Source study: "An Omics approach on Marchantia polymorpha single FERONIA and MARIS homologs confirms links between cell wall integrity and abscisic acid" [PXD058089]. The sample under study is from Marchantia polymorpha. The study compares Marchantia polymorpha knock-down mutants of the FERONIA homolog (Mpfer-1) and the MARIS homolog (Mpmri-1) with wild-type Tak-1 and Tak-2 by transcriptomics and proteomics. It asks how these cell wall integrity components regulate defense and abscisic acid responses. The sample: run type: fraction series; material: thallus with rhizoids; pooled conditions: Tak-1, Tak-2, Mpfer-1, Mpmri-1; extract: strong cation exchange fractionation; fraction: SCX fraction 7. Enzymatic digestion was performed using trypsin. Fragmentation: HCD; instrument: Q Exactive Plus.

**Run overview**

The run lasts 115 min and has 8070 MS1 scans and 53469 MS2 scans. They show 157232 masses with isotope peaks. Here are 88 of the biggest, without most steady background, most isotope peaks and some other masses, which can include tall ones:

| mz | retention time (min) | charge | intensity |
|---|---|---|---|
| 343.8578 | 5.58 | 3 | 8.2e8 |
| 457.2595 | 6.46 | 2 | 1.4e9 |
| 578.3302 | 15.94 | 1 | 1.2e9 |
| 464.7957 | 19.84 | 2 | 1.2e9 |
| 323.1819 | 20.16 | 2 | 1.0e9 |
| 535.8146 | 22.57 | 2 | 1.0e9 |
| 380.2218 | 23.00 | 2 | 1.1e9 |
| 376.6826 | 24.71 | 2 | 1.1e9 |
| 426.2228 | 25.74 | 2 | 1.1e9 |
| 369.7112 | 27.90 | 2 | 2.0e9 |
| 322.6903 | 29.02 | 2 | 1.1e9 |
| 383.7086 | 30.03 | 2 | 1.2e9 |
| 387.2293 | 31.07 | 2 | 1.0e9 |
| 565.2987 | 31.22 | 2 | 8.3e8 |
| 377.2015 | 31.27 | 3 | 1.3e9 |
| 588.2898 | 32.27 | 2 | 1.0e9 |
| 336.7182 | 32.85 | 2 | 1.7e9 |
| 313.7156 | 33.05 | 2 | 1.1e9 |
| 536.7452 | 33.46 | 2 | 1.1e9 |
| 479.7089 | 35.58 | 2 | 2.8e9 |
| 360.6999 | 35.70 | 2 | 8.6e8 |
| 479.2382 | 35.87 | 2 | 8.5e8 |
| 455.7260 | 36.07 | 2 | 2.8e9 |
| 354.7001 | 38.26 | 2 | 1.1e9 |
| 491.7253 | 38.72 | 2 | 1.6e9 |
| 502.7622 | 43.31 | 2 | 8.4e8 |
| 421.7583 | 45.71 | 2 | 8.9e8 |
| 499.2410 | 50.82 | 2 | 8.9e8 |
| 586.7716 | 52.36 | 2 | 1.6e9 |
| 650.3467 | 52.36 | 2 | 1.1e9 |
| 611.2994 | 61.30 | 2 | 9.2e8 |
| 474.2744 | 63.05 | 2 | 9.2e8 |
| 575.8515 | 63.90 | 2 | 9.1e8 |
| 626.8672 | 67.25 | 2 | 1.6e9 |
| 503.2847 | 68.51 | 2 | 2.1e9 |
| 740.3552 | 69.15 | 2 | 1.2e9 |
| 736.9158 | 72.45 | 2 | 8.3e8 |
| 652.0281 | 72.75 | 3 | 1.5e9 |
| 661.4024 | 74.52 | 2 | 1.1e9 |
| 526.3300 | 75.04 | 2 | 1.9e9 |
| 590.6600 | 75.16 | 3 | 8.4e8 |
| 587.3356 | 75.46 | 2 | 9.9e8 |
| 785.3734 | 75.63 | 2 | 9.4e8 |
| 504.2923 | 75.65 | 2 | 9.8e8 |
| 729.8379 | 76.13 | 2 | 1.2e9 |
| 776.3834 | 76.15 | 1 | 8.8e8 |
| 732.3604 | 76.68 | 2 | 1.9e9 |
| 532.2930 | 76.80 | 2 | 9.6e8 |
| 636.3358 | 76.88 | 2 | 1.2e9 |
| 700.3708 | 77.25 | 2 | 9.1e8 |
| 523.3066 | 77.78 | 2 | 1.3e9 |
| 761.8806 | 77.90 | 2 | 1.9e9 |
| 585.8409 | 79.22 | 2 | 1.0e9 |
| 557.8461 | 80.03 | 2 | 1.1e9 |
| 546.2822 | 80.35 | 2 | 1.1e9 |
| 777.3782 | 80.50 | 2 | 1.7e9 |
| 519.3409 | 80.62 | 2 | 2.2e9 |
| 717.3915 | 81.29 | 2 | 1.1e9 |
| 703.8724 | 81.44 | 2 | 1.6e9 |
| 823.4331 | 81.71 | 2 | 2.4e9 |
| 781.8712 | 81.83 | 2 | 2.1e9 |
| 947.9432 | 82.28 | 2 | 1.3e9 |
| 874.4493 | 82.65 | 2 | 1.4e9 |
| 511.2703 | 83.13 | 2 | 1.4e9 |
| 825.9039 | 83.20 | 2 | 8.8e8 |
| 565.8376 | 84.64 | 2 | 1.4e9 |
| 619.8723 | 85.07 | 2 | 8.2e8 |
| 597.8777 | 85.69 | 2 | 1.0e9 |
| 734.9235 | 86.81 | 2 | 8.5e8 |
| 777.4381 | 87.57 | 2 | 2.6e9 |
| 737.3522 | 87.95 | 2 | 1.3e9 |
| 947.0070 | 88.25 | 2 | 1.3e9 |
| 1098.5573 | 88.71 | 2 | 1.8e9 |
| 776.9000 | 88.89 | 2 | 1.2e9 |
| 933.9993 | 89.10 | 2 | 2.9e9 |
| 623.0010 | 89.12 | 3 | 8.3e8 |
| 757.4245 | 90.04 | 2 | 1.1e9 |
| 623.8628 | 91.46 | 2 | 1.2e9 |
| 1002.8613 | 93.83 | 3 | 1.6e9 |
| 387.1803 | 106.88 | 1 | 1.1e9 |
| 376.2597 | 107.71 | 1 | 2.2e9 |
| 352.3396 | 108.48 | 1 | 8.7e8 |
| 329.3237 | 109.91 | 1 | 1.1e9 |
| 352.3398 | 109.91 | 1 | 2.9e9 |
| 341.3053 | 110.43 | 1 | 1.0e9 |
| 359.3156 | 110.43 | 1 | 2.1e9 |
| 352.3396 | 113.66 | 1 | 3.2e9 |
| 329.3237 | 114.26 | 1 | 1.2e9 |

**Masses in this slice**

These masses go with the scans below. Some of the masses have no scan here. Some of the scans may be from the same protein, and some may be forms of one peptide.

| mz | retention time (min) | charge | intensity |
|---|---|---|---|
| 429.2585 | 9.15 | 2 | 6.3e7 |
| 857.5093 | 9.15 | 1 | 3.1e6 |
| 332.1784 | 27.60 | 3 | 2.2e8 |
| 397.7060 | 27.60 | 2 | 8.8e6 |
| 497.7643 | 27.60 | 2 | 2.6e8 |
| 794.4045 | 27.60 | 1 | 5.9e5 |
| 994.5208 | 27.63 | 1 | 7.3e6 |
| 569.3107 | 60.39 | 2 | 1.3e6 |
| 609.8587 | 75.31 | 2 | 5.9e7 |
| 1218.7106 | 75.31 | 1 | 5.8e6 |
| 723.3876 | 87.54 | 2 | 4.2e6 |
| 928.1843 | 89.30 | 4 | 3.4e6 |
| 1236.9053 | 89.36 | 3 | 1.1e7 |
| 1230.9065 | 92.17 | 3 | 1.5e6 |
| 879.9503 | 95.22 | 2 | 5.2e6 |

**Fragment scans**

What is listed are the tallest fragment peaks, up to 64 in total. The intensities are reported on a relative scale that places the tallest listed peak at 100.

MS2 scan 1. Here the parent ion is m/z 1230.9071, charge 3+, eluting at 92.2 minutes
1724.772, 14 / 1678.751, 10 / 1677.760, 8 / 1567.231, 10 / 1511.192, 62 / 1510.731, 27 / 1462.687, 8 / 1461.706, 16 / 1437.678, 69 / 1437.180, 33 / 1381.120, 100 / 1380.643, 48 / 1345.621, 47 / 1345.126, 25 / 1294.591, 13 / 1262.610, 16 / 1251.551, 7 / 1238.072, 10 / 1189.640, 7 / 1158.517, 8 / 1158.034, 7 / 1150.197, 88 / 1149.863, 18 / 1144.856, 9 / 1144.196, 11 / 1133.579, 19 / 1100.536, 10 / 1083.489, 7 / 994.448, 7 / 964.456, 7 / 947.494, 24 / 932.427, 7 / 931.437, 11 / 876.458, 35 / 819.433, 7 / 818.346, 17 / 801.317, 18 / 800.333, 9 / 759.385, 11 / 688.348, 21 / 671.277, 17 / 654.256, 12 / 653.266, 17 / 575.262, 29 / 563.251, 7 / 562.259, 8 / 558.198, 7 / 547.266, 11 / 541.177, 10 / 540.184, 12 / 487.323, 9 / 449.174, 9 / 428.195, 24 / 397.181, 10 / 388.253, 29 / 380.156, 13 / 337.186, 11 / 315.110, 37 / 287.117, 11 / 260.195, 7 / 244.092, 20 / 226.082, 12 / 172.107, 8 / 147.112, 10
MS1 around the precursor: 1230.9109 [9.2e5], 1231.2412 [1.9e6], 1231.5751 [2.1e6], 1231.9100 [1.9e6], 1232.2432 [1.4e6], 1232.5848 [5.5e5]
Peaks accounted for:
147.112: y1
226.082: b2-H2O
244.092: b2
260.195: y2
315.110: int. PGC[+57.0215]
380.156: b4-H2O
388.253: y4
428.195: int. PGC[+57.0215]L
487.323: y5
540.184: b5-H2O
541.177: b5-NH3
558.198: b5
575.262: int. PGC[+57.0215]LF
653.266: b6-H2O
654.256: b6-NH3
671.277: b6
688.348: int. PGC[+57.0215]LFI
800.333: b7-H2O
801.317: b7-NH3
818.346: b7
819.433: y9
876.458: y10
931.437: b8
947.494: y11
964.456: y19^2+
1133.579: y12
1262.610: y13
1294.591: y25^2+
1345.126: y26^2+
1345.621: y26^2+ isotope
1380.643: y27^2+
1437.180: y28^2+
1437.678: y28^2+ isotope
1461.706: y15
1510.731: y29^2+
1567.231: y30^2+
1677.760: y17
1678.751: y17 isotope
Best match: ENPGC[+57.0215]LFIATNC[+57.0215]DAVTHLTDAQEWAGGGSMVGAIK, probability 99%
From: phosphoglycolate phosphatase (Mp_1g26280, A0AAF6AUG4)

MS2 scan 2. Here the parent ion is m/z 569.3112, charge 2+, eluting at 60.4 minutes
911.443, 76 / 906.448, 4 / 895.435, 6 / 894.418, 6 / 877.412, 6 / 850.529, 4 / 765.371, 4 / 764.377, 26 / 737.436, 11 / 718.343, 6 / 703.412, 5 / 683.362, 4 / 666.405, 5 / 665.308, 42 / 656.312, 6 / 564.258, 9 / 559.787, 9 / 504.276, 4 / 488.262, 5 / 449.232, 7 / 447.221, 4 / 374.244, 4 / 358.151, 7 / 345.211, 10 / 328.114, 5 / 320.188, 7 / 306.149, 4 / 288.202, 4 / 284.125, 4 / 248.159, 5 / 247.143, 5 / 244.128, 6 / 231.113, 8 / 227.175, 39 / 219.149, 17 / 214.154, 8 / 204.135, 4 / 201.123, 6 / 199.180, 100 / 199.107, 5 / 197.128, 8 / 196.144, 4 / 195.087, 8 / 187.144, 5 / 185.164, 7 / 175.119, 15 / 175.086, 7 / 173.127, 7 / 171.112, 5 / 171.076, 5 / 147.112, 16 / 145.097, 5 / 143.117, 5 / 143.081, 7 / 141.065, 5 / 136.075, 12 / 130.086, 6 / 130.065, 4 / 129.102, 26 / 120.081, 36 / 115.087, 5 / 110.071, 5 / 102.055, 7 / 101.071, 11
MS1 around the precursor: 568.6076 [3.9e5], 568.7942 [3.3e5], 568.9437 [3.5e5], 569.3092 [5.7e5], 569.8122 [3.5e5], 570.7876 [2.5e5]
Peaks accounted for:
120.081: imm. F
129.102: y1-H2O
130.086: y1-NH3
147.112: y1
173.127: int. VT-CO
199.180: a2
201.123: int. VT
219.149: int. FV-CO
227.175: b2
247.143: int. FV
248.159: y2
374.244: b3
447.221: y8-H2O^2+
449.232: y4
564.258: y5
665.308: y6
764.377: y7
894.418: y8-NH3
911.443: y8
Best match: LIFVTN[+0.9840]NSTK, probability 95%
From: phosphoglycolate phosphatase (Mp_1g26280, A0AAF6AUG4)

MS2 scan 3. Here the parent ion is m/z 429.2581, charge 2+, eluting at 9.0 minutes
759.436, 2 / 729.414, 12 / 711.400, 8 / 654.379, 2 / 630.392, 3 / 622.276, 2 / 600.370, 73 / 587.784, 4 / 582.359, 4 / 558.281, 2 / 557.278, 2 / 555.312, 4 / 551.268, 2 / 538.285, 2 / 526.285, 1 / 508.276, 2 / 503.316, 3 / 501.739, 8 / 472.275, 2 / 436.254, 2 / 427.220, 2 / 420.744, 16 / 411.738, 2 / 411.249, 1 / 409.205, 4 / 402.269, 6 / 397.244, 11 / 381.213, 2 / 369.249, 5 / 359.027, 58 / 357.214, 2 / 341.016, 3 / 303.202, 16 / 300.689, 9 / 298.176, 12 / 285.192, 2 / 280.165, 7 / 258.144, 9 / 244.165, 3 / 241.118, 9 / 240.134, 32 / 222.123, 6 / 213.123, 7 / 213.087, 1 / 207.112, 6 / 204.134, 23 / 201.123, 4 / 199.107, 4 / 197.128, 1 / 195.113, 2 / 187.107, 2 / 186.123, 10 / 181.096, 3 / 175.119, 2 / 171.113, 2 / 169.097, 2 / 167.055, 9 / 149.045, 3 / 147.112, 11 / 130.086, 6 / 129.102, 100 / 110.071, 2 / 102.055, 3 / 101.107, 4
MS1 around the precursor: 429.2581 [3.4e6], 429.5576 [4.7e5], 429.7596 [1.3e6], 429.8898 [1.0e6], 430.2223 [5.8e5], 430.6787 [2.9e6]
Peaks accounted for:
101.107: a1
102.055: imm. E
129.102: y1-H2O
130.086: y1-NH3
147.112: y1
171.113: int. PT-CO
181.096: int. PT-H2O
186.123: y2-H2O
187.107: y2-NH3
199.107: int. PT
201.123: int. TV
204.134: y2
240.134: b2-H2O
241.118: b2-NH3
258.144: b2
280.165: int. PTV-H2O
285.192: y3-H2O
298.176: int. PTV
300.689: y6^2+
303.202: y3
357.214: int. TVVG
397.244: int. PTVV
402.269: y4
420.744: precursor-NH3^2+
427.220: int. EPTV
503.316: y5
538.285: b5-NH3
555.312: b5
582.359: y6-H2O
600.370: y6
654.379: b6
711.400: b7
729.414: y7
Best match: KEPTVVGK, probability 99%
From: phosphoglycolate phosphatase (Mp_1g26280, A0AAF6AUG4)

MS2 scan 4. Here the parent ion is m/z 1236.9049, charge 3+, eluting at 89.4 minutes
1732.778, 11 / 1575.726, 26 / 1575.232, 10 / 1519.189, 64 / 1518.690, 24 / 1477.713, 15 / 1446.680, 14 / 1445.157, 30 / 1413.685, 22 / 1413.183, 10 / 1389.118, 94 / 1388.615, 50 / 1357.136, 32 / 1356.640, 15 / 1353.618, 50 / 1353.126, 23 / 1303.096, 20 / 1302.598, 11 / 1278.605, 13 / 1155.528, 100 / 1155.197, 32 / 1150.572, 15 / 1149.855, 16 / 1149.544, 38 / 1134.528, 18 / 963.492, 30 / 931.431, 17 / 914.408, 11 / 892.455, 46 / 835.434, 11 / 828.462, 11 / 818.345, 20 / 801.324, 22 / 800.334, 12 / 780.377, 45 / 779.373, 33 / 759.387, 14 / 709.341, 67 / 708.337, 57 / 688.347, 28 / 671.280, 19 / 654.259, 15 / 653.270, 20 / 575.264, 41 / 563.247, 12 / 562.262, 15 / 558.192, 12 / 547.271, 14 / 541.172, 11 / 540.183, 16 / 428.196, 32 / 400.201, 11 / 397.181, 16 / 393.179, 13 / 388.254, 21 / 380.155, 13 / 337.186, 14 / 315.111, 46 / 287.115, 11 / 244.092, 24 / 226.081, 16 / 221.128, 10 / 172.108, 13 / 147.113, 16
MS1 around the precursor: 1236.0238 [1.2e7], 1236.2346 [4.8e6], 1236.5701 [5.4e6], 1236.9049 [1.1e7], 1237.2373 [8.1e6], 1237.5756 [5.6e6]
Peaks accounted for:
147.113: y1
226.081: b2-H2O
244.092: b2
315.111: int. PGC[+57.0215]
380.155: b4-H2O
388.254: y4
428.196: int. PGC[+57.0215]L
540.183: b5-H2O
541.172: b5-NH3
558.192: b5
575.264: int. PGC[+57.0215]LF
653.270: b6-H2O
654.259: b6-NH3
671.280: b6
688.347: int. PGC[+57.0215]LFI
800.334: b7-H2O
801.324: b7-NH3
818.345: b7
835.434: y9
892.455: y10
914.408: b8-NH3
931.431: b8
963.492: y11
1155.197: y33^3+
1155.528: y33^3+ isotope
1278.605: y13
1302.598: y25^2+
1303.096: y25^2+ isotope
1353.126: y26^2+
1353.618: y26^2+ isotope
1356.640: y27-CH4SO^2+
1357.136: y27-CH4SO^2+ isotope
1388.615: y27^2+
1389.118: y27^2+ isotope
1413.183: y28-CH4SO^2+
1413.685: y28-CH4SO^2+ isotope
1445.157: y28^2+
1477.713: y15
1518.690: y29^2+
1519.189: y29^2+ isotope
1575.232: y30^2+
1575.726: y16-NH3
Best match: ENPGC[+57.0215]LFIATNC[+57.0215]DAVTHLTDAQEWAGGGSM[+15.9949]VGAIK with an M+2 precursor, probability 80%; else ENPGC[+57.0215]LFIATN[+0.9840]C[+57.0215]DAVTHLTDAQEWAGGGSM[+15.9949]VGAIK with an M+1 precursor, probability 10%
Deamidation and a 13C precursor both add about 1 Da.
From: phosphoglycolate phosphatase (Mp_1g26280, A0AAF6AUG4)

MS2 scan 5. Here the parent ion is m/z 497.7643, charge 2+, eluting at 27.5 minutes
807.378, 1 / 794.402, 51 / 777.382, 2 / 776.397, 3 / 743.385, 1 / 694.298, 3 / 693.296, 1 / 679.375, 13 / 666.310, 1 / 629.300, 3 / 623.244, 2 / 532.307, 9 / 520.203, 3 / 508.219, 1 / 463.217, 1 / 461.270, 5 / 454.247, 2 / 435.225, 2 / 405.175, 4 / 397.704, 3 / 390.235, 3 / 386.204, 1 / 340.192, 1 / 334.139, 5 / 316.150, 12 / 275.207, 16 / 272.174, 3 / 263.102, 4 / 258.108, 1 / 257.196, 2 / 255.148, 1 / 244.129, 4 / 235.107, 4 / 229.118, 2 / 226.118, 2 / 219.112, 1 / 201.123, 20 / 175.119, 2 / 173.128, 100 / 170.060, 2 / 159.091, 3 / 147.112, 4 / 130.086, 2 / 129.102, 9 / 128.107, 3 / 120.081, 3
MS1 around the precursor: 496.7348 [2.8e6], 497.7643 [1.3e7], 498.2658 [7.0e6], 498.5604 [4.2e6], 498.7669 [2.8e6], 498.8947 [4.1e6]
Peaks accounted for:
120.081: imm. F
129.102: y1-H2O
130.086: y1-NH3
147.112: y1
173.128: a2
201.123: b2
219.112: int. FA
229.118: int. ID
235.107: int. DF-CO
244.129: int. DK
257.196: y2-H2O
258.108: int. AAD
263.102: int. DF
275.207: y2
316.150: b3
334.139: int. DFA
340.192: y6^2+
386.204: int. AADK
390.235: y3
397.704: y7^2+
405.175: int. DFAA
435.225: a4
454.247: y8^2+
461.270: y4
463.217: b4
532.307: y5
679.375: y6
776.397: y7-H2O
777.382: y7-NH3
794.402: y7
Best match: SIDFAADKK, probability 99%
From: phosphoglycolate phosphatase (Mp_1g26280, A0AAF6AUG4)

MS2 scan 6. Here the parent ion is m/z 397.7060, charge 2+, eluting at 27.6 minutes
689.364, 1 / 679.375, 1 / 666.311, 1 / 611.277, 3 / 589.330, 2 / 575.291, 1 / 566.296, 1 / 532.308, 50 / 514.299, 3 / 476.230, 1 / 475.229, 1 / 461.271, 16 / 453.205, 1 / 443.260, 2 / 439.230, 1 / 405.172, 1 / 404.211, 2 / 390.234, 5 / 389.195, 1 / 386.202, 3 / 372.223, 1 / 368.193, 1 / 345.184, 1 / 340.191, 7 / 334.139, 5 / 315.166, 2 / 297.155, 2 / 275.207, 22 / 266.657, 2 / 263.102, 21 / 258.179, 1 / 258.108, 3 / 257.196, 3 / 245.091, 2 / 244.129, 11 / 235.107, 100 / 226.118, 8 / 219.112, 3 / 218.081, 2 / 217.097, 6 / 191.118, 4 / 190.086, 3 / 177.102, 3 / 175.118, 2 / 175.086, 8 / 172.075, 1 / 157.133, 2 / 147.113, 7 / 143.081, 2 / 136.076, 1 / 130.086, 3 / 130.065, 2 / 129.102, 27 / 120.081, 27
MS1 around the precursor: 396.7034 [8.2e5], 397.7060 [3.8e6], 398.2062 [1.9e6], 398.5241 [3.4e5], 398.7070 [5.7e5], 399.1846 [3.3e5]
Compared with scan 5, the neutral mass is about 200.12 Da lighter. The two peak together, so the shorter may have broken off the longer in the ion source. Recurring here: scan 5's y1, y2, y3, y4, y5, y6 and y6^2+. Moved by the same mass: scan 5's b4 to 263.102 (b2 here).
Peaks accounted for:
120.081: imm. F
129.102: y1-H2O
130.086: y1-NH3
143.081: int. AA
147.113: y1
191.118: int. FA-CO
219.112: int. FA
235.107: a2
244.129: int. DK
245.091: b2-H2O
257.196: y2-H2O
258.108: int. AAD
258.179: y2-NH3
263.102: b2
266.657: y5^2+
275.207: y2
315.166: int. ADK
334.139: b3
340.191: y6^2+
372.223: y3-H2O
386.202: int. AADK
389.195: precursor-NH3^2+
390.234: y3
405.172: b4
443.260: y4-H2O
461.271: y4
514.299: y5-H2O
532.308: y5
679.375: y6
Best match: DFAADKK, probability 99%
From: phosphoglycolate phosphatase (Mp_1g26280, A0AAF6AUG4)

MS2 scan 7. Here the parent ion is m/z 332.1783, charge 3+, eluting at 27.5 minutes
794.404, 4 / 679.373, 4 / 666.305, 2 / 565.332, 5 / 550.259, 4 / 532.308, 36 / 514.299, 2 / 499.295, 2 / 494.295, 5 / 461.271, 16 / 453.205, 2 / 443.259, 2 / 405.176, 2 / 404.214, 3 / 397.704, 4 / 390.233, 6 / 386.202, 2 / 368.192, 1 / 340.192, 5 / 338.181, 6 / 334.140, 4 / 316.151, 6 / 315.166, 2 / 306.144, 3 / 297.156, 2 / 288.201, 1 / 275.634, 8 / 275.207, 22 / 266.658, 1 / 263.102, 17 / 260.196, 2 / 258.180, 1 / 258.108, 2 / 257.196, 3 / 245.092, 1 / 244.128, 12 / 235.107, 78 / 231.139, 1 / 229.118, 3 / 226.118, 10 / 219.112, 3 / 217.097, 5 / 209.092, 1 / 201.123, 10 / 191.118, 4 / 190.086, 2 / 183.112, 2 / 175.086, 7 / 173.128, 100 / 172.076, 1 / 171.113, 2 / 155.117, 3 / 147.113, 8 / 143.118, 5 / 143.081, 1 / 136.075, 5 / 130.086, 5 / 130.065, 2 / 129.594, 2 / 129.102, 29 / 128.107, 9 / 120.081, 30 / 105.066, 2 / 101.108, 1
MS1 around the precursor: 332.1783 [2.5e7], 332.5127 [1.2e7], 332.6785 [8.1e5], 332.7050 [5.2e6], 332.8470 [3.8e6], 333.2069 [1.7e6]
Same neutral mass as scan 5, at another charge and at about the same time. Recurring here: scan 5's y2, y3, y4, y5, y6, y6^2+, y7 and y7^2+.
Peaks accounted for:
101.108: imm. K
120.081: imm. F
129.102: y1-H2O
129.594: y2-NH3^2+
130.086: y1-NH3
143.081: int. AA
147.113: y1
173.128: a2
183.112: b2-H2O
191.118: int. FA-CO
201.123: b2
219.112: int. FA
229.118: int. ID
231.139: y4^2+
235.107: int. DF-CO
244.128: int. DK
257.196: y2-H2O
258.108: int. AAD
258.180: y2-NH3
263.102: int. DF
266.658: y5^2+
275.207: y2
315.166: int. ADK
316.151: b3
334.140: int. DFA
340.192: y6^2+
386.202: int. AADK
390.233: y3
397.704: y7^2+
405.176: int. DFAA
443.259: y4-H2O
461.271: y4
514.299: y5-H2O
532.308: y5
679.373: y6
794.404: y7
Best match: SIDFAADKK, probability 99%
From: phosphoglycolate phosphatase (Mp_1g26280, A0AAF6AUG4)

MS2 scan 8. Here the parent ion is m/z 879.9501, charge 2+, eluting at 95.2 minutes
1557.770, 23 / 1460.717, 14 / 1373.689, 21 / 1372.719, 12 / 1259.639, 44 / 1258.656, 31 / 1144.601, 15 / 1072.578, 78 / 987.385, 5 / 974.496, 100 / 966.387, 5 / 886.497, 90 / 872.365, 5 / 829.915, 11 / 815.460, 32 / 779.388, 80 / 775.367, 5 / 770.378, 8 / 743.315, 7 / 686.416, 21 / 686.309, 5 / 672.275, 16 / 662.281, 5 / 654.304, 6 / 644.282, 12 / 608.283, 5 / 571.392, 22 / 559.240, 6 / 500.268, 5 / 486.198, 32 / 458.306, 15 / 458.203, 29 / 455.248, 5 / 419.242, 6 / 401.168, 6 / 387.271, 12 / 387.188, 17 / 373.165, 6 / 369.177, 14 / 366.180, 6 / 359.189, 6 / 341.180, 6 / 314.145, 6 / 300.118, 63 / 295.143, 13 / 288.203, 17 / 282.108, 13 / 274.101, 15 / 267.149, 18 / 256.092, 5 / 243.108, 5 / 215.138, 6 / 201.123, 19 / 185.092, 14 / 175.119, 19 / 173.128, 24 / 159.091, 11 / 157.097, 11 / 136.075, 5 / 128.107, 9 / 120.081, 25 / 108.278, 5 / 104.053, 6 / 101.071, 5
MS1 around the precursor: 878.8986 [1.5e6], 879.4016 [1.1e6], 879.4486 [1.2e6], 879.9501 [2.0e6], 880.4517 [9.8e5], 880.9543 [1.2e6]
Peaks accounted for:
104.053: imm. M
175.119: y1
256.092: b3-H2O
274.101: b3
288.203: y2
359.189: a4
369.177: b4-H2O
387.188: b4
419.242: y3
500.268: b5
654.304: b7-H2O
974.496: y8
1144.601: y10
1259.639: y11
1372.719: y12
Best match: GDTLIDGIPETLDMLR, probability 99%
From: phosphoglycolate phosphatase (Mp_1g26280, A0AAF6AUG4)
Likely interfering peptide: VTPSDWWAEDLAVLR/2 at m/z 879.45, with b2 201.123, y3 387.271, y4 458.306, y5 571.392, b6 686.309, y6 686.416, y7 815.460, y8 886.497, y9 1072.578, y10 1258.656, y11 1373.689, y12 1460.717, y13 1557.770

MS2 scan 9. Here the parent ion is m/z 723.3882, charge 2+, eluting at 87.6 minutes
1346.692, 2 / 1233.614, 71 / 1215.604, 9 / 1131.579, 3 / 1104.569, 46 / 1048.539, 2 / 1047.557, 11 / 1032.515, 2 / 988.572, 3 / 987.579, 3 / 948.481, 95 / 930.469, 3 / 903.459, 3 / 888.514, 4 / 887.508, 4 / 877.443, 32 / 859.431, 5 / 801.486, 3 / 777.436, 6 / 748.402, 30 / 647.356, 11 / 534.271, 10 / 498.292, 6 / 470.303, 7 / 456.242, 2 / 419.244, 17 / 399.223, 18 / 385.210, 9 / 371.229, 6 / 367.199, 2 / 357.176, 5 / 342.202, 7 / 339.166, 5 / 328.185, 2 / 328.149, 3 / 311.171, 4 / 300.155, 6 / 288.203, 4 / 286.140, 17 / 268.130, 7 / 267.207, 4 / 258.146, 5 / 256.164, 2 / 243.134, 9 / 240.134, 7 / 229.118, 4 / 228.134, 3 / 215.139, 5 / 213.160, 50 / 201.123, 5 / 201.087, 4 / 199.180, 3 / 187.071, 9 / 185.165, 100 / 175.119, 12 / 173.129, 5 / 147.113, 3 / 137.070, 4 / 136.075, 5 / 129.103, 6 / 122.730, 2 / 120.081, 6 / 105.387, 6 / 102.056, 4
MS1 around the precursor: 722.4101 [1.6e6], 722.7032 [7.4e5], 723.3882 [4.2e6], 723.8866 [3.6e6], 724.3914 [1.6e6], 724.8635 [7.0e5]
Peaks accounted for:
102.056: imm. E
175.119: y1
185.165: a2
187.071: int. EG
201.087: int. AE
201.123: int. LD-CO
213.160: b2
215.139: int. TL
228.134: int. GVA
229.118: int. LD
243.134: int. IE
268.130: int. EGV-H2O
286.140: int. EGV
288.203: y2
300.155: int. IEG
342.202: b3
357.176: int. EGVA
371.229: a4
399.223: b4
419.244: y3
498.292: b5
534.271: y4
647.356: y5
748.402: y6
859.431: y7-H2O
877.443: y7
930.469: y8-H2O
948.481: y8
1047.557: y9
1104.569: y10
1215.604: y11-H2O
1233.614: y11
1346.692: y12
Best match: VIEGVAETLDMLR, probability 99%
From: a variant or close relative of phosphoglycolate phosphatase (Mp_1g26280, A0AAF6AUG4)

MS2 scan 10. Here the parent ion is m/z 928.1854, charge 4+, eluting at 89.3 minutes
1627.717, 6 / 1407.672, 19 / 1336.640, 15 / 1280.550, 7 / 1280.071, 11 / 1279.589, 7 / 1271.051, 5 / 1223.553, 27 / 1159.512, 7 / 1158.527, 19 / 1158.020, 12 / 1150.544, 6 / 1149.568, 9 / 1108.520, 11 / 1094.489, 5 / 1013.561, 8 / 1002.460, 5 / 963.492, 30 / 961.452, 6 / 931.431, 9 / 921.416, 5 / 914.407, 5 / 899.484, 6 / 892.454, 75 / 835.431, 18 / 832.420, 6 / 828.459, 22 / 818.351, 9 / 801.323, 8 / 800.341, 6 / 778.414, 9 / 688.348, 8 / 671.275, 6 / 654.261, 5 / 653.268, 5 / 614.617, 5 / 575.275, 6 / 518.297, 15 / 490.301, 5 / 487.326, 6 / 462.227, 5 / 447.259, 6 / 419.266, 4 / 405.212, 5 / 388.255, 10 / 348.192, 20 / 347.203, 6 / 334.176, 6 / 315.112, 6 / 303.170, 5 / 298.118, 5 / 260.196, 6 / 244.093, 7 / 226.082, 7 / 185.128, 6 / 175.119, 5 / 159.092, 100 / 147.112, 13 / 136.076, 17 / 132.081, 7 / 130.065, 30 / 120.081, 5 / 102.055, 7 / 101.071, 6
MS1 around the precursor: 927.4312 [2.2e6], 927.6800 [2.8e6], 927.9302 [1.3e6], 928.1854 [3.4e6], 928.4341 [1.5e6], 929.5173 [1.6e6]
Peaks accounted for:
101.071: imm. Q
102.055: a1
120.081: imm. F
147.112: y1
159.092: imm. W
185.128: int. IA
226.082: b2-H2O
244.093: b2
260.196: y2
315.112: int. PGC[+57.0215]
388.255: y4
487.326: y5
653.268: b6-H2O
654.261: b6-NH3
671.275: b6
688.348: int. PGC[+57.0215]LFI
778.414: y8
800.341: b7-H2O
801.323: b7-NH3
818.351: b7
828.459: y10-CH4SO
835.431: y9
892.454: y10
914.407: b8-NH3
931.431: b8
963.492: y11
1002.460: b9
1149.568: y12
1271.051: b23-NH3^2+
Best match: ENPGC[+57.0215]LFIATNC[+57.0215]DAVTHLTDAQEWAGGGSM[+15.9949]VGAIK with an M+3 precursor, probability 85%
From: phosphoglycolate phosphatase (Mp_1g26280, A0AAF6AUG4)

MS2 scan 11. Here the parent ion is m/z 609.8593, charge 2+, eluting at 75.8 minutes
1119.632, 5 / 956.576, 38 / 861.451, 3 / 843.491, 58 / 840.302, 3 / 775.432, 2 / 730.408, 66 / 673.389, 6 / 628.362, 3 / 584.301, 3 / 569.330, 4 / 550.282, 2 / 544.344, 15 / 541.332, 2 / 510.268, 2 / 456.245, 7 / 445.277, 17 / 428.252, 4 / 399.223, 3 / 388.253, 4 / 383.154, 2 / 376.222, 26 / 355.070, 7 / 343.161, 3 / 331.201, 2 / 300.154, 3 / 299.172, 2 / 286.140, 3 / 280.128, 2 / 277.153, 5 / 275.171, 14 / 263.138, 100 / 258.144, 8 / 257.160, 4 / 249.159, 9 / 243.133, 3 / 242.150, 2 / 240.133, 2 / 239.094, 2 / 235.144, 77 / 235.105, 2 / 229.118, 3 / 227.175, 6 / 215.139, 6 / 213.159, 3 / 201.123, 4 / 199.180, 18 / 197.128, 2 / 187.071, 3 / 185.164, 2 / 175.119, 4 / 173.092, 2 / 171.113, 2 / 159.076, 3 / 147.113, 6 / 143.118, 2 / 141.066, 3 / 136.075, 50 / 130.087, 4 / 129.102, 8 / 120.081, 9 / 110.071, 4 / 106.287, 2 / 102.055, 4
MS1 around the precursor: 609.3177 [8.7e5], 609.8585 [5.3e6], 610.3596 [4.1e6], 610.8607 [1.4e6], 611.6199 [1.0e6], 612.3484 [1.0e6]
Peaks accounted for:
102.055: imm. E
129.102: y1-H2O
130.087: y1-NH3
136.075: imm. Y
143.118: int. IG-CO
147.113: y1
159.076: int. GE-CO
171.113: int. IG
187.071: int. GE
199.180: int. II-CO
201.123: int. EV-CO
227.175: int. II
229.118: int. EV
235.144: a2
242.150: int. IQ
249.159: int. YI-CO
257.160: y2-H2O
258.144: y2-NH3
263.138: b2
275.171: y2
277.153: int. YI
286.140: int. GEV
299.172: int. GIQ
300.154: int. IGE
343.161: int. GEVG
376.222: b3
388.253: y3
399.223: int. IGEV
428.252: y4-NH3
445.277: y4
544.344: y5
673.389: y6
730.408: y7
843.491: y8
956.576: y9
1119.632: y10
Best match: VYIIGEVGIQK, probability 99%
From: phosphoglycolate phosphatase (Mp_1g26280, A0AAF6AUG4)

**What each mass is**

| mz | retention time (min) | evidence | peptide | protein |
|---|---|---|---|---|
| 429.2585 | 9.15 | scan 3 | KEPTVVGK | phosphoglycolate phosphatase (A0AAF6AUG4) |
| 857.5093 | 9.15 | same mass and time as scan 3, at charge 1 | KEPTVVGK | phosphoglycolate phosphatase (A0AAF6AUG4) |
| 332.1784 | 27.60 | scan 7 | SIDFAADKK | phosphoglycolate phosphatase (A0AAF6AUG4) |
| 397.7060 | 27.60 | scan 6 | DFAADKK | phosphoglycolate phosphatase (A0AAF6AUG4) |
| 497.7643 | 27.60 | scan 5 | SIDFAADKK | phosphoglycolate phosphatase (A0AAF6AUG4) |
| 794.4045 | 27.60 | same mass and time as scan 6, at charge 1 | DFAADKK | phosphoglycolate phosphatase (A0AAF6AUG4) |
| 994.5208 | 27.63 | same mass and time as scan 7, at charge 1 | SIDFAADKK | phosphoglycolate phosphatase (A0AAF6AUG4) |
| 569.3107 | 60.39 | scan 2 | LIFVTN[+0.9840]NSTK | phosphoglycolate phosphatase (A0AAF6AUG4) |
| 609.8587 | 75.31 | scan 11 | VYIIGEVGIQK | phosphoglycolate phosphatase (A0AAF6AUG4) |
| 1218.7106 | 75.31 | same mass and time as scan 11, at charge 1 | VYIIGEVGIQK | phosphoglycolate phosphatase (A0AAF6AUG4) |
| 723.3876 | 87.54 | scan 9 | VIEGVAETLDMLR | a variant or close relative of phosphoglycolate phosphatase (A0AAF6AUG4) |
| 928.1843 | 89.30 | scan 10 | ENPGC[+57.0215]LFIATNC[+57.0215]DAVTHLTDAQEWAGGGSM[+15.9949]VGAIK with an M+3 precursor | phosphoglycolate phosphatase (A0AAF6AUG4) |
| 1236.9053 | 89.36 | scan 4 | ENPGC[+57.0215]LFIATNC[+57.0215]DAVTHLTDAQEWAGGGSM[+15.9949]VGAIK with an M+2 precursor (uncertain) | phosphoglycolate phosphatase (A0AAF6AUG4) |
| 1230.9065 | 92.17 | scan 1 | ENPGC[+57.0215]LFIATNC[+57.0215]DAVTHLTDAQEWAGGGSMVGAIK | phosphoglycolate phosphatase (A0AAF6AUG4) |
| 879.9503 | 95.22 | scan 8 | GDTLIDGIPETLDMLR | phosphoglycolate phosphatase (A0AAF6AUG4) |

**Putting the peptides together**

- Scans 1, 2, 3, 4, 5, 6, 7, 8, 9, 10 and 11: 8 peptides of phosphoglycolate phosphatase (Mp_1g26280, A0AAF6AUG4) or of its close relatives.